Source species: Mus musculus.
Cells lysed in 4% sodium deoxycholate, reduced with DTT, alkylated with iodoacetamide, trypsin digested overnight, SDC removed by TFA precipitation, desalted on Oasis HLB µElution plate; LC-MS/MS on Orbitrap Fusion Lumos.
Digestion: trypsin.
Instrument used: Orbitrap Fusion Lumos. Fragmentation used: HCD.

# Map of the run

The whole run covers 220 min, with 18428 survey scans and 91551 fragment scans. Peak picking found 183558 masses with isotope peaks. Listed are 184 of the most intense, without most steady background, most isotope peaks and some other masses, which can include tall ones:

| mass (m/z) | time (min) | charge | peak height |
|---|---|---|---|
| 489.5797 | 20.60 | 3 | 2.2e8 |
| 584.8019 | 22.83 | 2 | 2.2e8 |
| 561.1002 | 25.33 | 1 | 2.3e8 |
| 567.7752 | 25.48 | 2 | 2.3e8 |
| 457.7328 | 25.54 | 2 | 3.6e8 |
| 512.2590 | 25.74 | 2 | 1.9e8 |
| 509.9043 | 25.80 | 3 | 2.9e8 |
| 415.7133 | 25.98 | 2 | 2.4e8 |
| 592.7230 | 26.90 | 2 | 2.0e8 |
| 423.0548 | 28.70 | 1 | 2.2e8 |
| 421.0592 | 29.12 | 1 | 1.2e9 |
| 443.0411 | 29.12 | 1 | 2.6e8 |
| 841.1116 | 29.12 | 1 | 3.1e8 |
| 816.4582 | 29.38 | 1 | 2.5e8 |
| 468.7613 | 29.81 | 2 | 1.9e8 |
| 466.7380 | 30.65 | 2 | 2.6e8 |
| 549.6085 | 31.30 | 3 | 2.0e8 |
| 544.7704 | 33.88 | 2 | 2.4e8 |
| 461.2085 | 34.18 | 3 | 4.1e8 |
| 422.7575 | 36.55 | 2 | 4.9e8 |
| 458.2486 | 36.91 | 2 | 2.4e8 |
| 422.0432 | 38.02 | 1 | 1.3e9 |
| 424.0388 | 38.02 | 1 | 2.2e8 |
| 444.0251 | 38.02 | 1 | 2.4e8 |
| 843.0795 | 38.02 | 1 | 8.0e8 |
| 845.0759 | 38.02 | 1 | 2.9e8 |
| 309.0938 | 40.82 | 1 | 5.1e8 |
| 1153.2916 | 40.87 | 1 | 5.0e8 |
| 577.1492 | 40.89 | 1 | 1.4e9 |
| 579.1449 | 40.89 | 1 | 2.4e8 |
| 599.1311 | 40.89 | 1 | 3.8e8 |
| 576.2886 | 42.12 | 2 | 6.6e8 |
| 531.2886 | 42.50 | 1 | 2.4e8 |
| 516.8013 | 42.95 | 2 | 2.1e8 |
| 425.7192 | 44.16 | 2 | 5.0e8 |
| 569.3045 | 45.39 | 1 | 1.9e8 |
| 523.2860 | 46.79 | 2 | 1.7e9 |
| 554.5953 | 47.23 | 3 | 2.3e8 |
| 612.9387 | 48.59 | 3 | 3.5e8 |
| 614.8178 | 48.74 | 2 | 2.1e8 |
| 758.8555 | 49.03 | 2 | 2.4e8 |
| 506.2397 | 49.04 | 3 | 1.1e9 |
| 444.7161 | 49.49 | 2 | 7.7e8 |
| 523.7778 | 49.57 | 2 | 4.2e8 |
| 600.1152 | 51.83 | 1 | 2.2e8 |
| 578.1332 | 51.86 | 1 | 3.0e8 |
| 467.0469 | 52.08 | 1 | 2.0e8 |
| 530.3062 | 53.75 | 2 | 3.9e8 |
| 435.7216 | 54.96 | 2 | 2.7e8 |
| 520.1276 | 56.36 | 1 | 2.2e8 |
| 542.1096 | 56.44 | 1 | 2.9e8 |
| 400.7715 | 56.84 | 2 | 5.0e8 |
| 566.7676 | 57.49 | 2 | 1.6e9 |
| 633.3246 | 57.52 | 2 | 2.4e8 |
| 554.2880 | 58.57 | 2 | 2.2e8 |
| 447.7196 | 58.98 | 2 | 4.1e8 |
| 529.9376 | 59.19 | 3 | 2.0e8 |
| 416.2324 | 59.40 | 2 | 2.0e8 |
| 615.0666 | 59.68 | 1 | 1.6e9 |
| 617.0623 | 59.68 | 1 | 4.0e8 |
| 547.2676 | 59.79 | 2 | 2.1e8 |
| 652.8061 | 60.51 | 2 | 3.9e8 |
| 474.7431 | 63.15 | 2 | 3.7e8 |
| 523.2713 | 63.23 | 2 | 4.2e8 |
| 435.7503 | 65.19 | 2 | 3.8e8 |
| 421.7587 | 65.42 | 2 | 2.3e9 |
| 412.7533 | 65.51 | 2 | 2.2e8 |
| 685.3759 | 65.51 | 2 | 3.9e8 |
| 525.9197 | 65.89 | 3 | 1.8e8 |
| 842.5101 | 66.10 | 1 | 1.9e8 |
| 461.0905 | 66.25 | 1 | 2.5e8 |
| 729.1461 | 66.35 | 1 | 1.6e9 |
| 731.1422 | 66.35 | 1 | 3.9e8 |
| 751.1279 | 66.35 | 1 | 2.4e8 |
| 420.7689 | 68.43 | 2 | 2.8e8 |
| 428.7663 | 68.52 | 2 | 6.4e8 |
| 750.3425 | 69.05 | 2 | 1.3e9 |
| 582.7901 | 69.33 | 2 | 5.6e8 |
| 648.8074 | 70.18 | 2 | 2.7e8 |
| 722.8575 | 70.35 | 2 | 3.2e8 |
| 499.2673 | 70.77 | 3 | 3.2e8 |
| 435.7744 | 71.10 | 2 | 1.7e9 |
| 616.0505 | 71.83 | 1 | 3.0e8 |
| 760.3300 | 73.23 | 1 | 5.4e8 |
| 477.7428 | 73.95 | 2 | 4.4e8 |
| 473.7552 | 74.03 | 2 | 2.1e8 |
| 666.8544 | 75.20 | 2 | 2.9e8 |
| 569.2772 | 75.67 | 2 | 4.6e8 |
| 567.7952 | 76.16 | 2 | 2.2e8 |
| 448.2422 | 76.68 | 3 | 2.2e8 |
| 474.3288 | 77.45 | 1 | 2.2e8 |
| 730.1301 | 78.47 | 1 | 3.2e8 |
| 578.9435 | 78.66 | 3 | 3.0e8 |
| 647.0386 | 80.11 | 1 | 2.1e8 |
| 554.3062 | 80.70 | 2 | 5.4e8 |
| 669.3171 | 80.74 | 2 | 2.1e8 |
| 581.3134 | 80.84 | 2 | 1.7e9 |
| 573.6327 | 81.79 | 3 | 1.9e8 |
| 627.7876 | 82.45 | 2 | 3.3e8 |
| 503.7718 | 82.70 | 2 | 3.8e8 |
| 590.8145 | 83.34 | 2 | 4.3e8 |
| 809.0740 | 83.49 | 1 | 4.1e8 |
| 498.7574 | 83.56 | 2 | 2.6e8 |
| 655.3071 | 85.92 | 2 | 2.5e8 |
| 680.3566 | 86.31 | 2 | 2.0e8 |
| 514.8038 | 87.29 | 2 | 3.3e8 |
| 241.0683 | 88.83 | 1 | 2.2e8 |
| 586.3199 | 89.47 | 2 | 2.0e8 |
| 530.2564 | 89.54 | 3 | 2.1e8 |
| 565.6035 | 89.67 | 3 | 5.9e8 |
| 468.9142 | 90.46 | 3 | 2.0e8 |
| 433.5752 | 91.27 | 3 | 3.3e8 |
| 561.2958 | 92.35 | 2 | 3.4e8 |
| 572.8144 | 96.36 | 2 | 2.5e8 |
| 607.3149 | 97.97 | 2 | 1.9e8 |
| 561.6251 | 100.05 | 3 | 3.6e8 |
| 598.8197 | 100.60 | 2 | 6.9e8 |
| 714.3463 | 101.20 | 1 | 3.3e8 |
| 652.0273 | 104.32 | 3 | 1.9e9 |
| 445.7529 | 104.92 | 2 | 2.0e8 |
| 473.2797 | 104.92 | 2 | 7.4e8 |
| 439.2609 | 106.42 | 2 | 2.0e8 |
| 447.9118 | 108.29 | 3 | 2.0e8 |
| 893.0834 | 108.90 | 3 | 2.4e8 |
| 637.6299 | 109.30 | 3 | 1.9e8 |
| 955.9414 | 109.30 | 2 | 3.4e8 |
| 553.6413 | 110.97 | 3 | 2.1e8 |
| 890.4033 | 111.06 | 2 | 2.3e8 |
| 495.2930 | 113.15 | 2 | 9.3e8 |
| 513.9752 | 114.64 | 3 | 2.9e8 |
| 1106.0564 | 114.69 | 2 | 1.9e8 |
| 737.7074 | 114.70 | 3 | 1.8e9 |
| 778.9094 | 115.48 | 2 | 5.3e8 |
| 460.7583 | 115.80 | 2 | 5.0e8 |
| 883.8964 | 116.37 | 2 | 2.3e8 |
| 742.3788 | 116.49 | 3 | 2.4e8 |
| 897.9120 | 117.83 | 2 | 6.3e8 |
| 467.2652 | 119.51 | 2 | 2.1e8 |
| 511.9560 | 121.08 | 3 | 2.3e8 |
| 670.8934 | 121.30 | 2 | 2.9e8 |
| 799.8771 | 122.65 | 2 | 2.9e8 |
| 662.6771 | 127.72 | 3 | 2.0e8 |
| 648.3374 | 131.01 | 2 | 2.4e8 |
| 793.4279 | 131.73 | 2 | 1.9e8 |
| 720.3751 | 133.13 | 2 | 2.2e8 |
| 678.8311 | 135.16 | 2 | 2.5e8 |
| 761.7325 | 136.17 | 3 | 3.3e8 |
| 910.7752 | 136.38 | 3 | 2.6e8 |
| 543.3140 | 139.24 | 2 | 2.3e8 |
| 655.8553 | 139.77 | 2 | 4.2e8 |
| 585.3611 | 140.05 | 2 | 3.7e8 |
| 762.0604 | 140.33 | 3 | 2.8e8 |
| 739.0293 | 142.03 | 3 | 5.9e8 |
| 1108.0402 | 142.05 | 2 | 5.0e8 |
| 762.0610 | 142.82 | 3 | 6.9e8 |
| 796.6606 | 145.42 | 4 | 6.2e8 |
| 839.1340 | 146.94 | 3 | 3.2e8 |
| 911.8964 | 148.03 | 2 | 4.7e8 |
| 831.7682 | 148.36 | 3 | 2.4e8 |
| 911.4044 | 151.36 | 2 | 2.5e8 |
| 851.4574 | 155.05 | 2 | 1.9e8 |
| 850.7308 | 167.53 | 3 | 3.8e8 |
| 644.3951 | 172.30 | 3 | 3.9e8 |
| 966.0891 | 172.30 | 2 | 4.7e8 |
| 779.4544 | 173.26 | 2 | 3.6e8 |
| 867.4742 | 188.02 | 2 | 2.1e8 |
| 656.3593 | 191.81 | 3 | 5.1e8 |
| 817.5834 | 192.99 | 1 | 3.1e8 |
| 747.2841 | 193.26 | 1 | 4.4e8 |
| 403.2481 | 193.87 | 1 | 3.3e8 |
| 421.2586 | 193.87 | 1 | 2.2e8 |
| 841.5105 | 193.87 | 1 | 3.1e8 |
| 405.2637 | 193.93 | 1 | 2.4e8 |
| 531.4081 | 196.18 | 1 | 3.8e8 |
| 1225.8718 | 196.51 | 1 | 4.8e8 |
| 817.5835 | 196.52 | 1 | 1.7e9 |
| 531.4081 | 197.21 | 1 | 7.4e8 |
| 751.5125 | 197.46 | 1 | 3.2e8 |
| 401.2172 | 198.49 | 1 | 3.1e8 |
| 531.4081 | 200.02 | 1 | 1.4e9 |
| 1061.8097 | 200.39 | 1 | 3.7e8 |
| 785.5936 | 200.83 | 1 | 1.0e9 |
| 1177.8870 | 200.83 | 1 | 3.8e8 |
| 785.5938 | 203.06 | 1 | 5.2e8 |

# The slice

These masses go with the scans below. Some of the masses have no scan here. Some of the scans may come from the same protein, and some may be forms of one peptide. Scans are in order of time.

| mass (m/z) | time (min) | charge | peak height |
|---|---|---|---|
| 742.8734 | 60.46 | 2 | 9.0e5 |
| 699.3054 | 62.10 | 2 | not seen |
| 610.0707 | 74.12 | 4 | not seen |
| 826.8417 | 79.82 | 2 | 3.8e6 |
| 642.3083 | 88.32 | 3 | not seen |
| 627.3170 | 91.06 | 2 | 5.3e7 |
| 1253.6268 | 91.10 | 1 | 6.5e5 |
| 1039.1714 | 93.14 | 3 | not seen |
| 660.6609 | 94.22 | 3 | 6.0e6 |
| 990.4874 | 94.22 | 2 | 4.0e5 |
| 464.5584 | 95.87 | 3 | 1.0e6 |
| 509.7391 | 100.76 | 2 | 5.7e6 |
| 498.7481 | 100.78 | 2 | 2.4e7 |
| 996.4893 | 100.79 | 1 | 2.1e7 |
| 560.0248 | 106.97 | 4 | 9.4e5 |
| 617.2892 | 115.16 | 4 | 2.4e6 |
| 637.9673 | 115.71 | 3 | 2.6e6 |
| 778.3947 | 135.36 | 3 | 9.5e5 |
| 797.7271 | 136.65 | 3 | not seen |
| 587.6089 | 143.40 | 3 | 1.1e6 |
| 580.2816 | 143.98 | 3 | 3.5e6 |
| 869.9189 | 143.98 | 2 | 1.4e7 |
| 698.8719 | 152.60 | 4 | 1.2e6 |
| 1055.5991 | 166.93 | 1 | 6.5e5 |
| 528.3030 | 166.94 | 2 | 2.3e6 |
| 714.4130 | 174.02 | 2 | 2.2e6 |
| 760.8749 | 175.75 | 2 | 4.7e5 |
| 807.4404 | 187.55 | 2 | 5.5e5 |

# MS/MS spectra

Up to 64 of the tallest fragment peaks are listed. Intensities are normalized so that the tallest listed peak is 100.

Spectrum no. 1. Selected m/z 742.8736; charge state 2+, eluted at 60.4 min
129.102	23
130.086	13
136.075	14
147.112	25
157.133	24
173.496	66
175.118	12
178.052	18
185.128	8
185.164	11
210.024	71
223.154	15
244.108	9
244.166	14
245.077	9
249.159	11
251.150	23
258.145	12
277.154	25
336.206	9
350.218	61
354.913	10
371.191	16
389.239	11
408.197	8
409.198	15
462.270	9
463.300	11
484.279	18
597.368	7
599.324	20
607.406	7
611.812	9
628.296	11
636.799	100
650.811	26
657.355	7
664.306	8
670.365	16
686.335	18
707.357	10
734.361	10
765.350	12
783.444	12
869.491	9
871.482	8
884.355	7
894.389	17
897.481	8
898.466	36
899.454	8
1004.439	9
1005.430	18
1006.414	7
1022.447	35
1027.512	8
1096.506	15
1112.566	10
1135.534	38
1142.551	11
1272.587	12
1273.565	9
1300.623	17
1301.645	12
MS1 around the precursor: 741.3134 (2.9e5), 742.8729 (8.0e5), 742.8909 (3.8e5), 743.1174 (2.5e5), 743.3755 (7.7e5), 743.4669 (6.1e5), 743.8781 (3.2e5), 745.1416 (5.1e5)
Peaks accounted for: 147.112 [y1]; 389.239 [y3]; 664.306 [y5]; 765.350 [y6]; 894.389 [y7]; 1022.447 [y8]; 1135.534 [y9]; 1272.587 [y10]; 636.799 [y10^2]; 686.335 [y11^2]; 350.218 [b3]; 463.300 [b4]; 1096.506 [b9]; 129.102 [y1-H2O]; 130.086 [y1-NH3]; 258.145 [y2-H2O]; 1004.439 [y8-H2O]; 1005.430 [y8-NH3]; 628.296 [y10-NH3^2]; 185.164 [a2]; 734.361 [precursor-NH3^2]; 371.191 [int(LQE)]
Peptide: IVHLQETC(cam)DLEK
Estimated confidence: almost certain, 99%

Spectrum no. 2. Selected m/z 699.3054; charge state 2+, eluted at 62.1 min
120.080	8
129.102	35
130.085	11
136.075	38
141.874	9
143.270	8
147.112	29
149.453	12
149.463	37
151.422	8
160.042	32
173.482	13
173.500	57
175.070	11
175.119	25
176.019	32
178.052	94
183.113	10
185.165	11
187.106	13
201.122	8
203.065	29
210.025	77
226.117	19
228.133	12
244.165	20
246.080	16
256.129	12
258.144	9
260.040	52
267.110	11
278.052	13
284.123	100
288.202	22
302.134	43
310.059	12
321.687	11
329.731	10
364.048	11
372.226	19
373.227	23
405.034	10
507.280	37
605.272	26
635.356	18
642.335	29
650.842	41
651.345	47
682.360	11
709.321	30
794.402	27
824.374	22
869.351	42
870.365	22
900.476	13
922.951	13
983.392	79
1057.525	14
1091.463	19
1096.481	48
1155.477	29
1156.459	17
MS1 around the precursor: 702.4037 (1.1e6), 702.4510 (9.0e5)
Peaks accounted for: 147.112 [y1]; 709.321 [y6]; 869.351 [y7]; 983.392 [y8]; 1096.481 [y9]; 203.065 [b2]; 302.134 [b3]; 129.102 [y1-H2O]; 130.085 [y1-NH3]; 284.123 [b3-H2O]; 175.070 [a2]
Peptide: DSVLNC(cam)SDC(cam)SIK
Estimated confidence: almost certain, 99%

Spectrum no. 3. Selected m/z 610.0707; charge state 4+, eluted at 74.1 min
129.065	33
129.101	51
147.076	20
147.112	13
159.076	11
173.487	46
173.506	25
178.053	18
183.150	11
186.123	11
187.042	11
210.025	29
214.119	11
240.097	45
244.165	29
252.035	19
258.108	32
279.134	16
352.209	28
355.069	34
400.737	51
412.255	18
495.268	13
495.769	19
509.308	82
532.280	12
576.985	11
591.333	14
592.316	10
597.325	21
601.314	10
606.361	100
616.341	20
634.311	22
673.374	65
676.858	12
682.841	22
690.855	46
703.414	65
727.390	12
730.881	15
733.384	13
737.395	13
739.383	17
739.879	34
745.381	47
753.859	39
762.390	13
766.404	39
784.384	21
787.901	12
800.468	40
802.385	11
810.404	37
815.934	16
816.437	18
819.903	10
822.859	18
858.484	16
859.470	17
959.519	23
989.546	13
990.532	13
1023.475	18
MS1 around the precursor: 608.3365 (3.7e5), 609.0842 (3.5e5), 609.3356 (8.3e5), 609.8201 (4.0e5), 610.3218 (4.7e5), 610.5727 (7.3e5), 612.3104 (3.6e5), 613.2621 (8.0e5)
Peaks accounted for: 147.112 [y1]; 244.165 [y2]; 412.255 [y4]; 509.308 [y5]; 606.361 [y6]; 703.414 [y7]; 352.209 [y7^2]; 800.468 [y8]; 400.737 [y8^2]; 727.390 [y20^3]; 258.108 [b2]; 129.101 [y1-H2O]; 240.097 [b2-H2O]; 1023.475 [b9-H2O]; 753.859 [b13-H2O^2]; 810.404 [b14-H2O^2]; 597.325 [int(PEKEL)]
Peptide: EQPLKSDQDPEKELPPPPPAPK
Estimated confidence: highly likely, 90%

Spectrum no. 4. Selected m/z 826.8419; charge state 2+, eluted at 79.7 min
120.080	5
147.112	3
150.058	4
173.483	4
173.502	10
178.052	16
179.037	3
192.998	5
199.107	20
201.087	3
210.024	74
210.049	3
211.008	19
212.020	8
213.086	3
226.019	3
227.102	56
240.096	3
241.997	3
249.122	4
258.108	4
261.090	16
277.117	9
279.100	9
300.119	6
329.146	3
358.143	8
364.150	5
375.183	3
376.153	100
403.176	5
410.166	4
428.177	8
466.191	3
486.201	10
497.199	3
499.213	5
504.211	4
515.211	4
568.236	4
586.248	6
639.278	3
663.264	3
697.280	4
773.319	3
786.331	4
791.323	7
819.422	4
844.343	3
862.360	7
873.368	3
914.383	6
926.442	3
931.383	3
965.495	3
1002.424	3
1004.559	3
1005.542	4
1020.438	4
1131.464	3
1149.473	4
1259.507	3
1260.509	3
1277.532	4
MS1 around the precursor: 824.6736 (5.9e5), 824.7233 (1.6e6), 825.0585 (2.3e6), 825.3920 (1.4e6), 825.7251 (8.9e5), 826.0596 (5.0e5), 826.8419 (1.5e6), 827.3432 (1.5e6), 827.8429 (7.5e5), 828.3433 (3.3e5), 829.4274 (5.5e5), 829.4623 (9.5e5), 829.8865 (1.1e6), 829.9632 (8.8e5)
Peaks accounted for: 150.058 [y1]; 279.100 [y2]; 376.153 [y3]; 504.211 [y4]; 277.117 [b2]; 364.150 [b3]; 663.264 [b6]; 791.323 [b7]; 862.360 [b8]; 1020.438 [b10]; 1149.473 [b11]; 1277.532 [b12]; 261.090 [y2-H2O]; 358.143 [y3-H2O]; 486.201 [y4-H2O]; 773.319 [b7-H2O]; 844.343 [b8-H2O]; 931.383 [b9-H2O]; 1002.424 [b10-H2O]; 1131.464 [b11-H2O]; 1259.507 [b12-H2O]; 1260.509 [b12-NH3]; 249.122 [a2]; 199.107 [int(PE-CO)]; 201.087 [int(AE)]; 213.086 [int(PD)]; 227.102 [int(PE)]; 240.096 [int(EQ-H2O)]; 258.108 [int(EQ)]; 300.119 [int(SPD)]; 329.146 [int(AEQ)]; 428.177 [int(PDSQ)]; 499.213 [int(PDSQA)]; 586.248 [int(PDSQAS)]; 120.080 [immonium F]
Peptide: FESPDSQASAEQPEM
Estimated confidence: almost certain, 99%

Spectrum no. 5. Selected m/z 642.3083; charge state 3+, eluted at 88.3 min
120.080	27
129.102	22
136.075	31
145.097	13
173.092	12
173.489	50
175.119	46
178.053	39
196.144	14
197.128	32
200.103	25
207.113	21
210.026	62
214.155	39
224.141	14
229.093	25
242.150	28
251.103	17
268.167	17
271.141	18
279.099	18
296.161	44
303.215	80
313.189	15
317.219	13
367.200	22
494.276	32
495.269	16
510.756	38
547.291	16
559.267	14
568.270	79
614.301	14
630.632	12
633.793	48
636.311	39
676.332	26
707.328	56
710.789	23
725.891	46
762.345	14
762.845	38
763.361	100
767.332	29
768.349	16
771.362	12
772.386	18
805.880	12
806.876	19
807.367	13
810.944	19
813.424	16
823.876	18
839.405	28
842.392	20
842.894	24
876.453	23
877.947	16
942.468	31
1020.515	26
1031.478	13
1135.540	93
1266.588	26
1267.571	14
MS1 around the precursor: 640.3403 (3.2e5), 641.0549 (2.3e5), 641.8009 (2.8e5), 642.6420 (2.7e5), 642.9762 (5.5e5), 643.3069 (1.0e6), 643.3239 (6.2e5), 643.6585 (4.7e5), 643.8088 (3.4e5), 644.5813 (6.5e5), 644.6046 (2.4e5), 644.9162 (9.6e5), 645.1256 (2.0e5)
Peaks accounted for: 175.119 [y1]; 303.215 [y2]; 547.291 [y4]; 676.332 [y5]; 763.361 [y6]; 876.453 [y7]; 1020.515 [y9]; 510.756 [y9^2]; 1135.540 [y10]; 568.270 [y10^2]; 1266.588 [y11]; 633.793 [y11^2]; 707.328 [y12^2]; 771.362 [y13^2]; 806.876 [y14^2]; 842.392 [y15^2]; 242.150 [b2]; 313.189 [b3]; 559.267 [y10-H2O^2]; 762.345 [y13-H2O^2]; 762.845 [y13-NH3^2]; 224.141 [b2-H2O]; 296.161 [b3-NH3]; 367.200 [b4-NH3]; 494.276 [b5-H2O]; 495.269 [b5-NH3]; 772.386 [b7-H2O]; 1031.478 [b10-H2O]; 214.155 [a2]; 636.311 [precursor-H2O^3]; 200.103 [int(AQ)]; 271.141 [int(AAQ)]; 120.080 [immonium F]; 842.894 [y15^2 M+1]
Peptide: QLAAQFMN(deam)GSLSEEDKR
Estimated confidence: almost certain, 99%

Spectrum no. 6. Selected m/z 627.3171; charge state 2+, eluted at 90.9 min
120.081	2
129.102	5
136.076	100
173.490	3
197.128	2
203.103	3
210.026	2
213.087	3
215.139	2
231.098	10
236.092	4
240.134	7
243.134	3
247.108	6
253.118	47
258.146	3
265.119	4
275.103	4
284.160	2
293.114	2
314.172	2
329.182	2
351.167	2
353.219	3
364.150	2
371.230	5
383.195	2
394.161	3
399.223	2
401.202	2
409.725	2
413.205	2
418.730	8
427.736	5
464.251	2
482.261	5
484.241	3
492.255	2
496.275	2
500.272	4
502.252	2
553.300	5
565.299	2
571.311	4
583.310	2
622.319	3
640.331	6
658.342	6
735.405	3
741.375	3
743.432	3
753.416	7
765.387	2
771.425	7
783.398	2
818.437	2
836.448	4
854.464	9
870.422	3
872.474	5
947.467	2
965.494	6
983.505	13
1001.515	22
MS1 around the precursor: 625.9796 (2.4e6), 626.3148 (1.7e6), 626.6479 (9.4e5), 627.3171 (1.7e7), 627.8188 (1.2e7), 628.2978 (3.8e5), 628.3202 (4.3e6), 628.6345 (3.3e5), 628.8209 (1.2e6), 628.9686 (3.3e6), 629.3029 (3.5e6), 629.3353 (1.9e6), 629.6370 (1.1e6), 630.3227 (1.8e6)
Peaks accounted for: 253.118 [y2]; 258.146 [b2]; 371.230 [b3]; 500.272 [b4]; 571.311 [b5]; 658.342 [b6]; 771.425 [b7]; 872.474 [b8]; 1001.515 [b9]; 364.150 [y3-H2O]; 240.134 [b2-H2O]; 353.219 [b3-H2O]; 482.261 [b4-H2O]; 553.300 [b5-H2O]; 640.331 [b6-H2O]; 753.416 [b7-H2O]; 854.464 [b8-H2O]; 427.736 [b8-H2O^2]; 983.505 [b9-H2O]; 492.255 [b9-H2O^2]; 743.432 [a7]; 197.128 [int(IT-H2O)]; 203.103 [int(TE-CO)]; 213.087 [int(TE-H2O)]; 215.139 [int(IT)]; 231.098 [int(TE)]; 243.134 [int(LE)]; 265.119 [int(EY-CO)]; 275.103 [int(EY-H2O)]; 293.114 [int(EY)]; 314.172 [int(LEA)]; 394.161 [int(TEY)]; 401.202 [int(LEAS)]; 136.076 [immonium Y]
Peptide: EKLEASITEYA
Estimated confidence: almost certain, 99%

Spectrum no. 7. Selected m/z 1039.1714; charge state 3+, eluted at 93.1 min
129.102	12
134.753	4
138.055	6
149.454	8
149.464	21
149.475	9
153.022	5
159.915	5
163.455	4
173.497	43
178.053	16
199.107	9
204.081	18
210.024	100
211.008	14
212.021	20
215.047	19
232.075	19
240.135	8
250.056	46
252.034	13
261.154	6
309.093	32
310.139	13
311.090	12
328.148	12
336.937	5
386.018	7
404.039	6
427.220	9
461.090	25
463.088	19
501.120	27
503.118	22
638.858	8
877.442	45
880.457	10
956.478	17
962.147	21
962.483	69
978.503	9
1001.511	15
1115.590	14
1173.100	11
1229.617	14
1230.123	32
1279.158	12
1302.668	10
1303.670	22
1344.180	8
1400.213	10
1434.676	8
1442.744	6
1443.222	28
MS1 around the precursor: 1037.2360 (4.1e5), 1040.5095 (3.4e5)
Peaks accounted for: 261.154 [y2]; 877.442 [y8]; 978.503 [y9]; 1302.668 [y12]; 880.457 [y16^2]; 1001.511 [y18^2]; 1229.617 [y22^2]; 1279.158 [y23^2]; 1442.744 [y26^2]; 962.147 [y26^3]; 232.075 [b2]; 129.102 [y1-H2O]; 204.081 [a2]; 962.483 [y26^3 M+1]; 1230.123 [y22^2 M+1]
Peptide: AC(cam)PTEVNDNLNQTVEKPNITPPASYTNK
Estimated confidence: highly likely, 90%

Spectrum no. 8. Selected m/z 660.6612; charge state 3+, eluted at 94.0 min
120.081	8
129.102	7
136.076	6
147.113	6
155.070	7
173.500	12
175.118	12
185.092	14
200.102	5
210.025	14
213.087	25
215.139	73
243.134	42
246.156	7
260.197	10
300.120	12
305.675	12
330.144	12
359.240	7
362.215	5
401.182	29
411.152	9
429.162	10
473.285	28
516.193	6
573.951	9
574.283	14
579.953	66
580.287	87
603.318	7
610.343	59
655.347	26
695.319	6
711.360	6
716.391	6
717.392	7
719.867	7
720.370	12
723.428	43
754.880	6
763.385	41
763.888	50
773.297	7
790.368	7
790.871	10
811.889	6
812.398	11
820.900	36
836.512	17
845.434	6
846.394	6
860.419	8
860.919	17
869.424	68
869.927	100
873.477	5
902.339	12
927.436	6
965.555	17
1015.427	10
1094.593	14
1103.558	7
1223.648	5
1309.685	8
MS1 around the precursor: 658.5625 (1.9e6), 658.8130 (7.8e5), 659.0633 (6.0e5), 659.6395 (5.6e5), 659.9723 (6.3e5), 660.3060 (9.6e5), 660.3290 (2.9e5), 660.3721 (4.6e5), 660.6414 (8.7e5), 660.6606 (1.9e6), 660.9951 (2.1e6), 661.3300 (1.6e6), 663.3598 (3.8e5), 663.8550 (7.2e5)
Peaks accounted for: 175.118 [y1]; 246.156 [y2]; 359.240 [y3]; 473.285 [y4]; 610.343 [y5]; 305.675 [y5^2]; 723.428 [y6]; 362.215 [y6^2]; 836.512 [y7]; 965.555 [y8]; 1094.593 [y9]; 1309.685 [y11]; 655.347 [y11^2]; 719.867 [y12^2]; 763.385 [y13^2]; 820.900 [y14^2]; 869.424 [y15^2]; 579.953 [y15^3]; 243.134 [b2]; 1015.427 [b9]; 603.318 [y10-NH3^2]; 711.360 [y12-NH3^2]; 811.889 [y14-H2O^2]; 860.419 [y15-H2O^2]; 860.919 [y15-NH3^2]; 215.139 [a2]; 185.092 [int(PD-CO)]; 213.087 [int(PD)]; 300.120 [int(PDS)]; 429.162 [int(EPDS)]; 516.193 [int(PDSES)]; 580.287 [y15^3 M+1]; 720.370 [y12^2 M+1]; 763.888 [y13^2 M+1]; 869.927 [y15^2 M+1]
Peptide: IEPDSESQEEIIHNIAR
Estimated confidence: almost certain, 99%

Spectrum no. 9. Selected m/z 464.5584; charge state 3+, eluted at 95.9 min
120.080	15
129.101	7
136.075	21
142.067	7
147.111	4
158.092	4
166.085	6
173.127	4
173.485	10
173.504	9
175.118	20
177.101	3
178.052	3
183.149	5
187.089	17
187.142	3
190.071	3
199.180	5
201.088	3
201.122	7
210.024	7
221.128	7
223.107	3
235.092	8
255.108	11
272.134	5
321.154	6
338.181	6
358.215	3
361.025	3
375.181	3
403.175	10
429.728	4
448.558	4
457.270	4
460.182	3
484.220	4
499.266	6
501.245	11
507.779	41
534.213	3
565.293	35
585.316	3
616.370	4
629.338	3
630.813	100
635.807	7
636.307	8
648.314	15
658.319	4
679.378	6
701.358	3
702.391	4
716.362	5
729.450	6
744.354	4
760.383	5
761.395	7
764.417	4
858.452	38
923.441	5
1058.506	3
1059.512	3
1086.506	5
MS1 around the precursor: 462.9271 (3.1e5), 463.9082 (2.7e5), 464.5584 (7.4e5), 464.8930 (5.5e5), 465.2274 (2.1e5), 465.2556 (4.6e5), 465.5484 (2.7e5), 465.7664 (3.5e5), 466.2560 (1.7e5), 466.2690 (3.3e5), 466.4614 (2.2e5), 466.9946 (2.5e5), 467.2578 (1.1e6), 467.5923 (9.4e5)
Peaks accounted for: 175.118 [y1]; 338.181 [y2]; 501.245 [y3]; 648.314 [y4]; 761.395 [y5]; 858.452 [y6]; 429.728 [y6^2]; 507.779 [y7^2]; 565.293 [y8^2]; 630.813 [y9^2]; 534.213 [b4]; 744.354 [b6]; 158.092 [y1-NH3]; 321.154 [y2-NH3]; 484.220 [y3-NH3]; 499.266 [y7-NH3^2]; 235.092 [a2]; 716.362 [a6]; 272.134 [int(DR)]; 358.215 [int(PIF)]; 403.175 [int(MDR)]; 120.080 [immonium F]; 136.075 [immonium Y]
Peptide: MMDRPIFYYR
Estimated confidence: almost certain, 99%

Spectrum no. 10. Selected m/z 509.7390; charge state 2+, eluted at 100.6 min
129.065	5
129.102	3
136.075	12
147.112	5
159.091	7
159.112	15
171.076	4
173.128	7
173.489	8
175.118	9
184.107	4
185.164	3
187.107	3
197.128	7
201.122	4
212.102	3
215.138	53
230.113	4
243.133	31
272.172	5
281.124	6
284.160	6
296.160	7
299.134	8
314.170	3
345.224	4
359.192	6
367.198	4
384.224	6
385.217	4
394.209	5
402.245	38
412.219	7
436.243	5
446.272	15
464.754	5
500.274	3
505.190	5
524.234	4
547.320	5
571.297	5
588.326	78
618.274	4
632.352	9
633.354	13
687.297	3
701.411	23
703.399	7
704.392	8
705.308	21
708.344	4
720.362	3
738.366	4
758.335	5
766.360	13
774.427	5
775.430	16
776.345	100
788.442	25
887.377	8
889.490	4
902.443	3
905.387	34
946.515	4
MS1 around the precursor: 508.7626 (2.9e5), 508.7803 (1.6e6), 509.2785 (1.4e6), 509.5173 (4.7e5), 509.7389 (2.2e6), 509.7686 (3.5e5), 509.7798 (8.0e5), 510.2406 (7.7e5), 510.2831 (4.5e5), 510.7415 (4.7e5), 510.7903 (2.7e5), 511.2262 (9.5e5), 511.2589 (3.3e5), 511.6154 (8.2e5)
Peaks accounted for: 505.190 [y4]; 618.274 [y5]; 705.308 [y6]; 776.345 [y7]; 905.387 [y8]; 243.133 [b2]; 314.170 [b3]; 766.360 [b7]; 687.297 [y6-H2O]; 758.335 [y7-H2O]; 887.377 [y8-H2O]; 296.160 [b3-H2O]; 215.138 [a2]; 738.366 [a7]; 173.128 [int(SI-CO)]; 201.122 [int(SI)]; 136.075 [immonium Y]
Peptide: LEASITEYA plus a sodium ion in place of a proton (+21.982 Da), site not determined
Estimated confidence: highly likely, 90%

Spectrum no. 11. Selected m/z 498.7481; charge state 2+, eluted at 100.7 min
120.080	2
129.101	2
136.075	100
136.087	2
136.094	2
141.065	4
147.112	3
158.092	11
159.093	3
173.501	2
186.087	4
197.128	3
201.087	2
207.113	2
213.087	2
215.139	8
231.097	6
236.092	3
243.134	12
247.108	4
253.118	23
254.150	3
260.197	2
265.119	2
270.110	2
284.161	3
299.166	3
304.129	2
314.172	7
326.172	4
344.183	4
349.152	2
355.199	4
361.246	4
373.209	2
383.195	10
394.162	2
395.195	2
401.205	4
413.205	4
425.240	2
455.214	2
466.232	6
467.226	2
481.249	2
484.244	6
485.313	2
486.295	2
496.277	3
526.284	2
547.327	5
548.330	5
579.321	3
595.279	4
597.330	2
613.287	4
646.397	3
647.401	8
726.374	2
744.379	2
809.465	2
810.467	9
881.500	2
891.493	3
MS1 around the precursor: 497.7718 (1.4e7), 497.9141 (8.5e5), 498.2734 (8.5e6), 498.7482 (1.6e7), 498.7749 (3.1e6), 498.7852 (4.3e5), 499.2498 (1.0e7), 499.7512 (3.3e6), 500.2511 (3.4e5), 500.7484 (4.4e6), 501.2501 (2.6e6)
Against scan 10, this peptide measures about 21.98 Da lighter. The peaks in common include scan 10's b2 and b3. Shifted by that mass: that scan's b7 to 744.379.
Peaks accounted for: 253.118 [y2]; 243.134 [b2]; 314.172 [b3]; 401.205 [b4]; 744.379 [b7]; 383.195 [b4-H2O]; 496.277 [b5-H2O]; 597.330 [b6-H2O]; 726.374 [b7-H2O]; 215.139 [a2]; 373.209 [a4]; 201.087 [int(EA)]; 213.087 [int(TE-H2O)]; 231.097 [int(TE)]; 326.172 [int(ITE-H2O)]; 344.183 [int(ITE)]; 394.162 [int(TEY)]; 136.075 [immonium Y]
Peptide: LEASITEYA
Estimated confidence: almost certain, 99%
Likely interfering peptide: NAYVWTLK, 2+, precursor 497.77. Ions: 147.112 [y1]; 186.087 [b2]; 260.197 [y2]; 349.152 [b3]; 361.246 [y3]; 547.327 [y4]; 646.397 [y5]

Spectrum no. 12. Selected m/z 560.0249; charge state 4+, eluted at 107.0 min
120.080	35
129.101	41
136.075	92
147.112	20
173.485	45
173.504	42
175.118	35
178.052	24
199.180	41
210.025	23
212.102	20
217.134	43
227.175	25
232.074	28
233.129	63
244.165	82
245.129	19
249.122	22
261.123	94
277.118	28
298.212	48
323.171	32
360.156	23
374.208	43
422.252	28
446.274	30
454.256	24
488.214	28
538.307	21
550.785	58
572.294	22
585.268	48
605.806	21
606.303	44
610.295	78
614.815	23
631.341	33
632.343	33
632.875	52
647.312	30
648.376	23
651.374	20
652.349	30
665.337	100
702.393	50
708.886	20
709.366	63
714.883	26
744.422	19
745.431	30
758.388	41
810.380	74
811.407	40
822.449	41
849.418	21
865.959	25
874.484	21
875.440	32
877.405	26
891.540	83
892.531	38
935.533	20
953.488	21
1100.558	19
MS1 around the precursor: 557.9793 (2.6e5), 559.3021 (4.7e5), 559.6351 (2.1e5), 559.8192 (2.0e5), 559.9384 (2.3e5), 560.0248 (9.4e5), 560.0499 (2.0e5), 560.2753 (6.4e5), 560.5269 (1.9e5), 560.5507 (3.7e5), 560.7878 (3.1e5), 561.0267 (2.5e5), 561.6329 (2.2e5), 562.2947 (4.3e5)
Peaks accounted for: 175.118 [y1]; 811.407 [y6]; 953.488 [y8]; 1100.558 [y9]; 550.785 [y9^2]; 614.815 [y10^2]; 665.337 [y11^2]; 714.883 [y12^2]; 758.388 [y13^2]; 232.074 [b2]; 605.806 [y10-H2O^2]; 606.303 [y10-NH3^2]; 120.080 [immonium F]
Peptide: AC(cam)FELTSVTQFAAHQENKR
Estimated confidence: almost certain, 99%
Likely interfering peptide: ALILVGGYGTR, 2+, precursor 560.33. Ions: 298.212 [b3]; 610.295 [y6]; 709.366 [y7]; 822.449 [y8]; 935.533 [y9]

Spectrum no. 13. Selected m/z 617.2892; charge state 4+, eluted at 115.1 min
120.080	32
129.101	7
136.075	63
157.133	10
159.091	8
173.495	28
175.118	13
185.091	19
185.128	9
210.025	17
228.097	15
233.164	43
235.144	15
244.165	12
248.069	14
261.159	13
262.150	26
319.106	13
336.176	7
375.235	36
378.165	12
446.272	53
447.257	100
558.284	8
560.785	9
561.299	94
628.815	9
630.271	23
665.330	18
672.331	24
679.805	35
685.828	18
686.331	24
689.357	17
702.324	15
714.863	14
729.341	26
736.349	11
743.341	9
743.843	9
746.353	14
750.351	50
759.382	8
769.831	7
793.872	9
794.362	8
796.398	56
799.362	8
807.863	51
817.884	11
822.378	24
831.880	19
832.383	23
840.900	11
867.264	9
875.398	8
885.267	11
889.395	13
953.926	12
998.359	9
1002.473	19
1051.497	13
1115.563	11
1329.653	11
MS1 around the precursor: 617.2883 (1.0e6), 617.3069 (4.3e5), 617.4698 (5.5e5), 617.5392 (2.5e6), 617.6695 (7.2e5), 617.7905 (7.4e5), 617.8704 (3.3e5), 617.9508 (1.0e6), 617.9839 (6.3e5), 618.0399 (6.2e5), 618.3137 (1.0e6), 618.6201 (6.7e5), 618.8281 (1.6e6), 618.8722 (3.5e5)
Peaks accounted for: 175.118 [y1]; 262.150 [y2]; 375.235 [y3]; 446.272 [y4]; 561.299 [y5]; 689.357 [y6]; 702.324 [b6]; 685.828 [b12^2]; 743.341 [b13^2]; 807.863 [b14^2]; 889.395 [b15^2]; 672.331 [y6-NH3]; 336.176 [y6-H2O^2]; 185.091 [a2]; 120.080 [immonium F]; 136.075 [immonium Y]; 686.331 [b12^2 M+1]; 743.843 [b13^2 M+1]
Peptide: DPGERFPLSFHSDEYQDALSR
Estimated confidence: almost certain, 99%

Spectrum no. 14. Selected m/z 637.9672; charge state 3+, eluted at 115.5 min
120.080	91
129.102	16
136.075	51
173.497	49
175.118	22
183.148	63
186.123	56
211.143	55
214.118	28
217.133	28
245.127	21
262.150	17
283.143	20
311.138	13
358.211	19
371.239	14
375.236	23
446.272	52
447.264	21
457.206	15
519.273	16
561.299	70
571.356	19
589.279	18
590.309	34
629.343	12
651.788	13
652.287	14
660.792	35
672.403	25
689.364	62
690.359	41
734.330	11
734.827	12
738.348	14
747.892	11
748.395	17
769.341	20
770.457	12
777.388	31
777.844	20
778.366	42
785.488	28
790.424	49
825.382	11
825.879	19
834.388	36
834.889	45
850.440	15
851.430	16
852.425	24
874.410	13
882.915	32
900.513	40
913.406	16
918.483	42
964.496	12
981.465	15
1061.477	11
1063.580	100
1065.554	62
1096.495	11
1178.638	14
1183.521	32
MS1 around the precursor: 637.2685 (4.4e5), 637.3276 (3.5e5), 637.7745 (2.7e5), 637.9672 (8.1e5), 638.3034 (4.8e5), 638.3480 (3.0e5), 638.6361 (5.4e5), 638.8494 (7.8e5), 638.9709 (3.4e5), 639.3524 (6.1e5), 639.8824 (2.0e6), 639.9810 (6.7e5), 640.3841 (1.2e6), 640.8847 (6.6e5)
Relative to scan 13, the neutral mass is about 554.25 Da lighter. Recurring here: scan 13's y1, y2, y3, y4, y5 and y6.
Peaks accounted for: 175.118 [y1]; 262.150 [y2]; 375.236 [y3]; 446.272 [y4]; 561.299 [y5]; 689.364 [y6]; 852.425 [y7]; 981.465 [y8]; 1096.495 [y9]; 1183.521 [y10]; 660.792 [y11^2]; 734.330 [y12^2]; 777.844 [y13^2]; 834.388 [y14^2]; 882.915 [y15^2]; 245.127 [b2]; 358.211 [b3]; 769.341 [b13^2]; 825.879 [b14^2]; 651.788 [y11-H2O^2]; 652.287 [y11-NH3^2]; 825.382 [y14-H2O^2]; 874.410 [y15-NH3^2]; 913.406 [b8-H2O]; 457.206 [b8-H2O^2]; 217.133 [a2]; 183.148 [int(PL-CO)]; 211.143 [int(PL)]; 120.080 [immonium F]; 136.075 [immonium Y]; 734.827 [y12^2 M+1]; 834.889 [y14^2 M+1]
Peptide: FPLSFHSDEYQDALSR
Estimated confidence: almost certain, 99%

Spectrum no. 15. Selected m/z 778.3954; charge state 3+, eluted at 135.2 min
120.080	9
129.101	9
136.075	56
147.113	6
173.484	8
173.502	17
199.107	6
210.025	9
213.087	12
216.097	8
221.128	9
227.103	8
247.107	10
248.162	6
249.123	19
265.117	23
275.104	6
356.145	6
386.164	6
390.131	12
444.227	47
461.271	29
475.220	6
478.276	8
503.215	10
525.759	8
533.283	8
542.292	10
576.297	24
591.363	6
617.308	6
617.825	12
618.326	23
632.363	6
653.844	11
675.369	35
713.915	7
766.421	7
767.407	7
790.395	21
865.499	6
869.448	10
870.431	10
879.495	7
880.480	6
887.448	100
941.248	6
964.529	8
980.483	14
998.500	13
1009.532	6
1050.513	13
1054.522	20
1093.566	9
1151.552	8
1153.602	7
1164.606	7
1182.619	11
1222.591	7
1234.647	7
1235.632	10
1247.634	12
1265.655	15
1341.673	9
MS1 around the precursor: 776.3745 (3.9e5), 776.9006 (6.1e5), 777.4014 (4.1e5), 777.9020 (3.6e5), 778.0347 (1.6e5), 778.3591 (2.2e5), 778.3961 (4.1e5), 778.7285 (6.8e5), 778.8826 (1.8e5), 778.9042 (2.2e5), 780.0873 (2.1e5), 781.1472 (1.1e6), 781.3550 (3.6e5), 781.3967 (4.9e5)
Peaks accounted for: 147.113 [y1]; 461.271 [y4]; 576.297 [y5]; 675.369 [y6]; 790.395 [y7]; 887.448 [y8]; 444.227 [y8^2]; 1050.513 [y9]; 525.759 [y9^2]; 1151.552 [y10]; 1222.591 [y11]; 870.431 [b7]; 998.500 [b8]; 1182.619 [b10]; 129.101 [y1-H2O]; 869.448 [y8-H2O]; 275.104 [b2-H2O]; 390.131 [b3-H2O]; 503.215 [b4-H2O]; 980.483 [b8-H2O]; 1093.566 [b9-H2O]; 1164.606 [b10-H2O]; 1265.655 [b11-H2O]; 265.117 [a2]; 213.087 [int(PD)]; 475.220 [int(YPDV)]; 478.276 [int(IVHQ)]; 136.075 [immonium Y]
Peptide: EYDLIVHQLATYPDVN(deam)NSIK
Estimated confidence: highly likely, 95%

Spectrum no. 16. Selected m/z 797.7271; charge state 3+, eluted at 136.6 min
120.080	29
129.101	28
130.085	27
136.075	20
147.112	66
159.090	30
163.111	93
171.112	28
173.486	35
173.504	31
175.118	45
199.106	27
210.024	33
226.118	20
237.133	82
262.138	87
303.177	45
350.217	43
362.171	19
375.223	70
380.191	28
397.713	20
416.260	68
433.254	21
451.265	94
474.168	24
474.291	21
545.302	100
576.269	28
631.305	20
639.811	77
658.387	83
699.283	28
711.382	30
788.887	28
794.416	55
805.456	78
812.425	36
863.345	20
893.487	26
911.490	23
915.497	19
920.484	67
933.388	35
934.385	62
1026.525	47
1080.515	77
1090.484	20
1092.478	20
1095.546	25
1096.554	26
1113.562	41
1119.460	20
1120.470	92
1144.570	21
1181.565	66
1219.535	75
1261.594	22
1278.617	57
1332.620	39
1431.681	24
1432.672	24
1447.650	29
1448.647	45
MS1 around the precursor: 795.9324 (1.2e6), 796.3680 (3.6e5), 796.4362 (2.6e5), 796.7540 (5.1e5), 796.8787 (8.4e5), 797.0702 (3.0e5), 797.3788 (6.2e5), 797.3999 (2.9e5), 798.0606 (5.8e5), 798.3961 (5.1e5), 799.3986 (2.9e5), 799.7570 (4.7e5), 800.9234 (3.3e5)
Peaks accounted for: 175.118 [y1]; 303.177 [y2]; 416.260 [y3]; 545.302 [y4]; 658.387 [y5]; 805.456 [y6]; 920.484 [y7]; 1080.515 [y8]; 1181.565 [y9]; 1278.617 [y10]; 639.811 [y10^2]; 237.133 [b2]; 350.217 [b3]; 451.265 [b4]; 711.382 [b6]; 812.425 [b7]; 911.490 [b8]; 1026.525 [b9]; 1113.562 [b10]; 1261.594 [y10-NH3]; 631.305 [y10-NH3^2]; 433.254 [b4-H2O]; 794.416 [b7-H2O]; 397.713 [b7-H2O^2]; 893.487 [b8-H2O]; 1095.546 [b10-H2O]; 171.112 [int(TP-CO)]; 199.106 [int(TP)]; 362.171 [int(TPY)]; 474.168 [int(PTC(cam)D)]; 576.269 [int(PYTVD)]; 120.080 [immonium F]; 136.075 [immonium Y]; 1096.554 [b10-H2O M+1]
Peptide: VHLTPYTVDSPTC(cam)DFLELQR
Estimated confidence: almost certain, 99%

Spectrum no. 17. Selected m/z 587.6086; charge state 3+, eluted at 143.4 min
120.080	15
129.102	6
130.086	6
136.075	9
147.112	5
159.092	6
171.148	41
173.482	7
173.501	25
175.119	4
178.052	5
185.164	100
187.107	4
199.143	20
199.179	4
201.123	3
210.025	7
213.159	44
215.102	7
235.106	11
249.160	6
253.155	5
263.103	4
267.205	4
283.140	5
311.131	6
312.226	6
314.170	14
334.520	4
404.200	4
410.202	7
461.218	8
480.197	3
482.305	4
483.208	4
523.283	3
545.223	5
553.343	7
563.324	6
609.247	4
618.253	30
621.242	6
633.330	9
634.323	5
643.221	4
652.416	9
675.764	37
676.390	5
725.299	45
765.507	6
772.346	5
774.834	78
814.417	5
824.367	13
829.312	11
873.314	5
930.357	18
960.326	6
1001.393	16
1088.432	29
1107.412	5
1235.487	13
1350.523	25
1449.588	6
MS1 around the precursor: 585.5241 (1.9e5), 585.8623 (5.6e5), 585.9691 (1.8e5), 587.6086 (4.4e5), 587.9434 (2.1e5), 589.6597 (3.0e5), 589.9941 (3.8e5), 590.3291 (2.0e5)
Peaks accounted for: none
Peptide: no confident match

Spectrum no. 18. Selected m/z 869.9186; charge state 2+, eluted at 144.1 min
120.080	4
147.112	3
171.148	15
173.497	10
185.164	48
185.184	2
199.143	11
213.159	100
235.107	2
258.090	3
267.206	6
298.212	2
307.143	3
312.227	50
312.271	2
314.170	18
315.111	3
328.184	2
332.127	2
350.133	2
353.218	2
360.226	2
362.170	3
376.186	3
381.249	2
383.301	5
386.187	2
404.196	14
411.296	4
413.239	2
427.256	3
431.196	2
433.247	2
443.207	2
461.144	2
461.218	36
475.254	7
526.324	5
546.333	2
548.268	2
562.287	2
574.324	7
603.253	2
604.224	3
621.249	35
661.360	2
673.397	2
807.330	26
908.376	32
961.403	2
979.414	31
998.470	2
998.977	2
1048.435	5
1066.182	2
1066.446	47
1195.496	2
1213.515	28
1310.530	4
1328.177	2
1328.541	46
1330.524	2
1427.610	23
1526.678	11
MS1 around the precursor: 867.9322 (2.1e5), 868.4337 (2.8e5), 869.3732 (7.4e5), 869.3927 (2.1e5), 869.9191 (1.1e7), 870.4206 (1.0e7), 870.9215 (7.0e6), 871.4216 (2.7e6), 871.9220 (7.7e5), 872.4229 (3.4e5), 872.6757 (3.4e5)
Peaks accounted for: 147.112 [y1]; 307.143 [y2]; 404.196 [y3]; 461.218 [y4]; 621.249 [y5]; 807.330 [y6]; 908.376 [y7]; 979.414 [y8]; 1066.446 [y9]; 1213.515 [y10]; 1328.541 [y11]; 1427.610 [y12]; 1526.678 [y13]; 213.159 [b2]; 312.227 [b3]; 411.296 [b4]; 526.324 [b5]; 673.397 [b6]; 386.187 [y3-H2O]; 443.207 [y4-H2O]; 604.224 [y5-NH3]; 961.403 [y8-H2O]; 1048.435 [y9-H2O]; 1195.496 [y10-H2O]; 1310.530 [y11-H2O]; 185.164 [a2]; 383.301 [a4]; 171.148 [int(VV-CO)]; 199.143 [int(VV)]; 235.107 [int(FS)]; 258.090 [int(PC(cam))]; 298.212 [int(VVV)]; 314.170 [int(VVD)]; 315.111 [int(C(cam)GP)]; 332.127 [int(DFS-H2O)]; 350.133 [int(DFS)]; 362.170 [int(VDF)]; 413.239 [int(VVVD)]; 120.080 [immonium F]
Peptide: LVVVDFSATWC(cam)GPC(cam)K
Estimated confidence: almost certain, 99%

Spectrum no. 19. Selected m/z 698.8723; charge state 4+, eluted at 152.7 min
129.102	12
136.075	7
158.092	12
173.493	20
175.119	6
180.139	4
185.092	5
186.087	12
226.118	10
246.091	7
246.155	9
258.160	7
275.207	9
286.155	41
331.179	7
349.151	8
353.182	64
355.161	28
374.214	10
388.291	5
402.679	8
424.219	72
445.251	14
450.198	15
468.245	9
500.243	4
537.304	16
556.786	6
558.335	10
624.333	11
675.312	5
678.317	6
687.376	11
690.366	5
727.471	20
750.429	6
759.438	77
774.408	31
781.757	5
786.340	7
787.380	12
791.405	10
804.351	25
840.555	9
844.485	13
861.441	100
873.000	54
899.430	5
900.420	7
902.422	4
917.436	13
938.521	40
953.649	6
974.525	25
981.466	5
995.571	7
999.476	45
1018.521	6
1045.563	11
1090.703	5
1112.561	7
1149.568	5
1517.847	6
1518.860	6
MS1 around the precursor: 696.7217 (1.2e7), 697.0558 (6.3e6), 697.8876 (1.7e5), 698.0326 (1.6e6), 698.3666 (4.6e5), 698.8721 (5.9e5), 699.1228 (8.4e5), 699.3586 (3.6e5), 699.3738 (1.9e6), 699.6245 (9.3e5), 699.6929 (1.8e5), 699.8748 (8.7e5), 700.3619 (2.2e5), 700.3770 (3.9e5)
Peaks accounted for: 275.207 [y2]; 388.291 [y3]; 727.471 [y6]; 840.555 [y7]; 1090.703 [y9]; 759.438 [y13^2]; 844.485 [y15^2]; 873.000 [y16^2]; 938.521 [y17^2]; 781.757 [y21^3]; 186.087 [b2]; 349.151 [b3]; 450.198 [b4]; 675.312 [b6]; 804.351 [b7]; 917.436 [b8]; 129.102 [y1-H2O]; 750.429 [y13-H2O^2]; 786.340 [b7-H2O]; 899.430 [b8-H2O]; 158.092 [a2]; 246.091 [int(MGG)]; 355.161 [int(PQE)]; 468.245 [int(PQEI)]; 678.317 [int(PNSEHL)]; 136.075 [immonium Y]
Peptide: NAYTPQEIMGGIPNSEHLLPELLKK
Estimated confidence: almost certain, 99%

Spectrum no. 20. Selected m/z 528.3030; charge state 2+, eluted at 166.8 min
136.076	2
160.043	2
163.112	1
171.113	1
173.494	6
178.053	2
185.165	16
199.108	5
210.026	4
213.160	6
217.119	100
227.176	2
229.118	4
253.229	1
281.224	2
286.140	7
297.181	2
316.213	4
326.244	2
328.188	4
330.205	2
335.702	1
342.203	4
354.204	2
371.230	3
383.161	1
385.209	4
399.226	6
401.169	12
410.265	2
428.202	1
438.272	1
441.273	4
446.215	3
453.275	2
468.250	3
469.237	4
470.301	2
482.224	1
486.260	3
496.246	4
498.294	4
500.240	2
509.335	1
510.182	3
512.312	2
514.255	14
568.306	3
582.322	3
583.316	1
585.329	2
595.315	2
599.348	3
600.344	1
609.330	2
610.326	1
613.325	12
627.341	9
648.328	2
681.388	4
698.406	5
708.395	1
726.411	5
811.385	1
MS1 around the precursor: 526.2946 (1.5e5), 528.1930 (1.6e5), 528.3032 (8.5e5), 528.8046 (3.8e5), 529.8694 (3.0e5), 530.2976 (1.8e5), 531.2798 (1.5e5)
Peaks accounted for: 217.119 [y2]; 330.205 [y3]; 213.160 [b2]; 328.188 [b3]; 385.209 [b4]; 498.294 [b5]; 613.325 [b6]; 726.411 [b7]; 199.108 [y2-H2O]; 595.315 [b6-H2O]; 708.395 [b7-H2O]; 185.165 [a2]; 470.301 [a5]; 585.329 [a6]; 698.406 [a7]; 171.113 [int(GL)]; 227.176 [int(LL)]; 229.118 [int(ID)]; 286.140 [int(IDG)]; 342.203 [int(LDL)]; 399.226 [int(IDGL)]; 401.169 [int(DGLD)]
Peptide: VIDGLDLLPT
Estimated confidence: almost certain, 99%

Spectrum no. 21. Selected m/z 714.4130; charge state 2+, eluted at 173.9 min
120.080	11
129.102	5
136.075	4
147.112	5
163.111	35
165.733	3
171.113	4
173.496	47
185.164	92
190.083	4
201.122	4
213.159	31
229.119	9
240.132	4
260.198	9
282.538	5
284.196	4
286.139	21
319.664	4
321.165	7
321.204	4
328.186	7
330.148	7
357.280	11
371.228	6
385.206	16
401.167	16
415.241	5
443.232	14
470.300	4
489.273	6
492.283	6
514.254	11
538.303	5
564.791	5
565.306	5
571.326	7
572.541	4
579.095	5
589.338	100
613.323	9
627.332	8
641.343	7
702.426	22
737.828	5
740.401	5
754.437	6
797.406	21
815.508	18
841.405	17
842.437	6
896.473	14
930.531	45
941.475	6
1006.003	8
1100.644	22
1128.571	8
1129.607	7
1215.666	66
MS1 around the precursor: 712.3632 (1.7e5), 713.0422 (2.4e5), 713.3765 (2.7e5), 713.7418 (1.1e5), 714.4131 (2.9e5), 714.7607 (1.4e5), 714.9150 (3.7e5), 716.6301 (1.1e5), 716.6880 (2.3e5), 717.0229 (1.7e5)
Relative to scan 20, this peptide measures about 372.22 Da heavier. The peaks in common include scan 20's b2, b3, b4 and b6. Shifted by that mass: that scan's y2 to 589.338 (y5 here), y3 to 702.426 (y6 here).
Peaks accounted for: 147.112 [y1]; 260.198 [y2]; 492.283 [y4]; 589.338 [y5]; 702.426 [y6]; 815.508 [y7]; 930.531 [y8]; 1100.644 [y10]; 1215.666 [y11]; 213.159 [b2]; 328.186 [b3]; 385.206 [b4]; 613.323 [b6]; 129.102 [y1-H2O]; 571.326 [y5-H2O]; 185.164 [a2]; 171.113 [int(GL)]; 201.122 [int(ID-CO)]; 229.119 [int(ID)]; 286.139 [int(IDG)]; 330.148 [int(PTM)]; 401.167 [int(DGLD)]; 443.232 [int(LPTM)]
Peptide: VIDGLDLLPTMLK
Estimated confidence: almost certain, 99%

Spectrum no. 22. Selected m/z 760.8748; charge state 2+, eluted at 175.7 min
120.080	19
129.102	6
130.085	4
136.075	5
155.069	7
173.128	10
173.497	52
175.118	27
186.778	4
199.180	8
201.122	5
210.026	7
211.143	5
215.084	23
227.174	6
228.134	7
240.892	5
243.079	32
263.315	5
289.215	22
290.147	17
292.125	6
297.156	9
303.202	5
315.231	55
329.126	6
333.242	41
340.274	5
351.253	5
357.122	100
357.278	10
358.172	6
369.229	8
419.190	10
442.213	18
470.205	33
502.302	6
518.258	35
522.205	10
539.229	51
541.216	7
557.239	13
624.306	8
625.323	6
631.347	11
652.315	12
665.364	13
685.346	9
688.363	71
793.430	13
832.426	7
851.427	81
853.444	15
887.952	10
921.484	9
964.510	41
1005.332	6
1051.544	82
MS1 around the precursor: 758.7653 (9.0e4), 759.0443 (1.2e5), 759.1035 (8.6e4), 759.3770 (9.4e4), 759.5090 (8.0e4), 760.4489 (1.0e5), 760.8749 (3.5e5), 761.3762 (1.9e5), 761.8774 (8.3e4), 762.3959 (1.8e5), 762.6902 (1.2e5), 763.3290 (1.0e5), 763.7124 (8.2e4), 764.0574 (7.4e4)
Peaks accounted for: 175.118 [y1]; 290.147 [y2]; 419.190 [y3]; 518.258 [y4]; 631.347 [y5]; 688.363 [y6]; 851.427 [y7]; 964.510 [y8]; 1051.544 [y9]; 243.079 [b2]; 357.122 [b3]; 470.205 [b4]; 557.239 [b5]; 539.229 [b5-H2O]; 652.315 [b6-H2O]; 215.084 [a2]; 329.126 [a3]; 442.213 [a4]; 173.128 [int(LS-CO)]; 201.122 [int(LS)]; 228.134 [int(NL)]; 136.075 [immonium Y]
Peptide: C(pyrocam)VNLSLYGIVEDR
Estimated confidence: more likely than not, 75%
Lower-ranked matches: something else (less likely, 25%)

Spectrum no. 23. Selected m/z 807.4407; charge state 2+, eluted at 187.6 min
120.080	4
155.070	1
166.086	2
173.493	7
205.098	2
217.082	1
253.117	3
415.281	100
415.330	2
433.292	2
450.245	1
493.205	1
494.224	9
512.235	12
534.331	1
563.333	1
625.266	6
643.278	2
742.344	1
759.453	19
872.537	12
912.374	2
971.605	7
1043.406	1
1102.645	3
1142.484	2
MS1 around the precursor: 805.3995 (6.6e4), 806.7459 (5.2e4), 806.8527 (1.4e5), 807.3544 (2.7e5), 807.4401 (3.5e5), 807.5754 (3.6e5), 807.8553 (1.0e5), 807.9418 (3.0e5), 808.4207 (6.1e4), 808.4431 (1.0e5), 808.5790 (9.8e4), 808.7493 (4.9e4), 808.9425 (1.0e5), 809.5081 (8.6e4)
Peaks accounted for: 450.245 [y3]; 563.333 [y4]; 759.453 [y6]; 872.537 [y7]; 971.605 [y8]; 1102.645 [y9]; 512.235 [b5]; 643.278 [b6]; 742.344 [b7]; 494.224 [b5-H2O]; 625.266 [b6-H2O]; 120.080 [immonium F]
Peptide: (pyro)-QLADTMVLPVIQFR
Estimated confidence: highly likely, 90%

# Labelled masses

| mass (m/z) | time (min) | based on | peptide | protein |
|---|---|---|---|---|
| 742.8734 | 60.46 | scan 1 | IVHLQETC(cam)DLEK | Nln |
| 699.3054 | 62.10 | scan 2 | DSVLNC(cam)SDC(cam)SIK | Tdrd7 |
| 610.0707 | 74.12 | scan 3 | EQPLKSDQDPEKELPPPPPAPK | Tdrd7 |
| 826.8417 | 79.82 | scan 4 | FESPDSQASAEQPEM | Vps26a |
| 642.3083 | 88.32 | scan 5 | QLAAQFMN(deam)GSLSEEDKR | Bid |
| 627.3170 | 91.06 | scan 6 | EKLEASITEYA | Txn |
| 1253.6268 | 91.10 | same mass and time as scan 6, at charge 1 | EKLEASITEYA | Txn |
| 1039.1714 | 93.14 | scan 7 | AC(cam)PTEVNDNLNQTVEKPNITPPASYTNK | Tdrd7 |
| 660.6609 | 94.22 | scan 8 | IEPDSESQEEIIHNIAR | Bid |
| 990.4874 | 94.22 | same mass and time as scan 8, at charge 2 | IEPDSESQEEIIHNIAR | Bid |
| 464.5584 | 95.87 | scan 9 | MMDRPIFYYR | Galns |
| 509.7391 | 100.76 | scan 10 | LEASITEYA + a sodium ion in place of a proton (+21.982 Da) (site open) | Txn |
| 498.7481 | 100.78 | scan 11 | LEASITEYA | Txn |
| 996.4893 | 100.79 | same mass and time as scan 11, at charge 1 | LEASITEYA | Txn |
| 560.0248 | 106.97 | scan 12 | AC(cam)FELTSVTQFAAHQENKR | Appl2 |
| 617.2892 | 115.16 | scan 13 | DPGERFPLSFHSDEYQDALSR | Galns |
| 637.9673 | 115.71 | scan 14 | FPLSFHSDEYQDALSR | Galns |
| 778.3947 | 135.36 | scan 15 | EYDLIVHQLATYPDVN(deam)NSIK | Vps26a |
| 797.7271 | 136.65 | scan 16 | VHLTPYTVDSPTC(cam)DFLELQR | Ccar2 |
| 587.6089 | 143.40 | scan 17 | unassigned | - |
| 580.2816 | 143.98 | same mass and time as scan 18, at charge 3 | LVVVDFSATWC(cam)GPC(cam)K | Txn |
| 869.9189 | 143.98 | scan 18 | LVVVDFSATWC(cam)GPC(cam)K | Txn |
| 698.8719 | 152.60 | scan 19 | NAYTPQEIMGGIPNSEHLLPELLKK | Galns |
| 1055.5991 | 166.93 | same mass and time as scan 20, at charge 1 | VIDGLDLLPT | Galns |
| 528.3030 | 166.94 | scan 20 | VIDGLDLLPT | Galns |
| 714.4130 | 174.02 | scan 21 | VIDGLDLLPTMLK | Galns |
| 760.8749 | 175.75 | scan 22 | C(pyrocam)VNLSLYGIVEDR (uncertain) | Ccar2, if the peptide is right |
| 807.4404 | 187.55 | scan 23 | (pyro)-QLADTMVLPVIQFR | Appl2 |

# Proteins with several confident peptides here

- Scans 2, 3 and 7: 3 peptides of Tudor domain-containing protein 7 (Tdrd7, Q8K1H1). These scans cover residues 195-222, 293-314 and 781-792 of its 1086 residues.
- Scans 4 and 15: 2 peptides of Vacuolar protein sorting-associated protein 26A (Vps26a, P40336). These scans cover residues 146-165 and 313-327 of its 327 residues.
- Scans 5 and 8: 2 peptides of BH3-interacting domain death agonist (Bid, P70444). These scans cover residues 72-88 and 108-124 of its 195 residues.
- Scans 6, 10, 11 and 18: 3 peptides of Thioredoxin (Txn, P10639). These scans cover residues 22-36 and 95-105 of its 105 residues.
- Scans 9, 13, 14, 19, 20 and 21: 6 peptides of N-acetylgalactosamine-6-sulfatase (Galns, Q571E4). These scans cover residues 103-127, 360-372, 375-384 and 445-465 of its 520 residues.
- Scans 12 and 23: 2 peptides of DCC-interacting protein 13-beta (Appl2, Q8K3G9). These scans cover residues 106-119 and 554-572 of its 662 residues.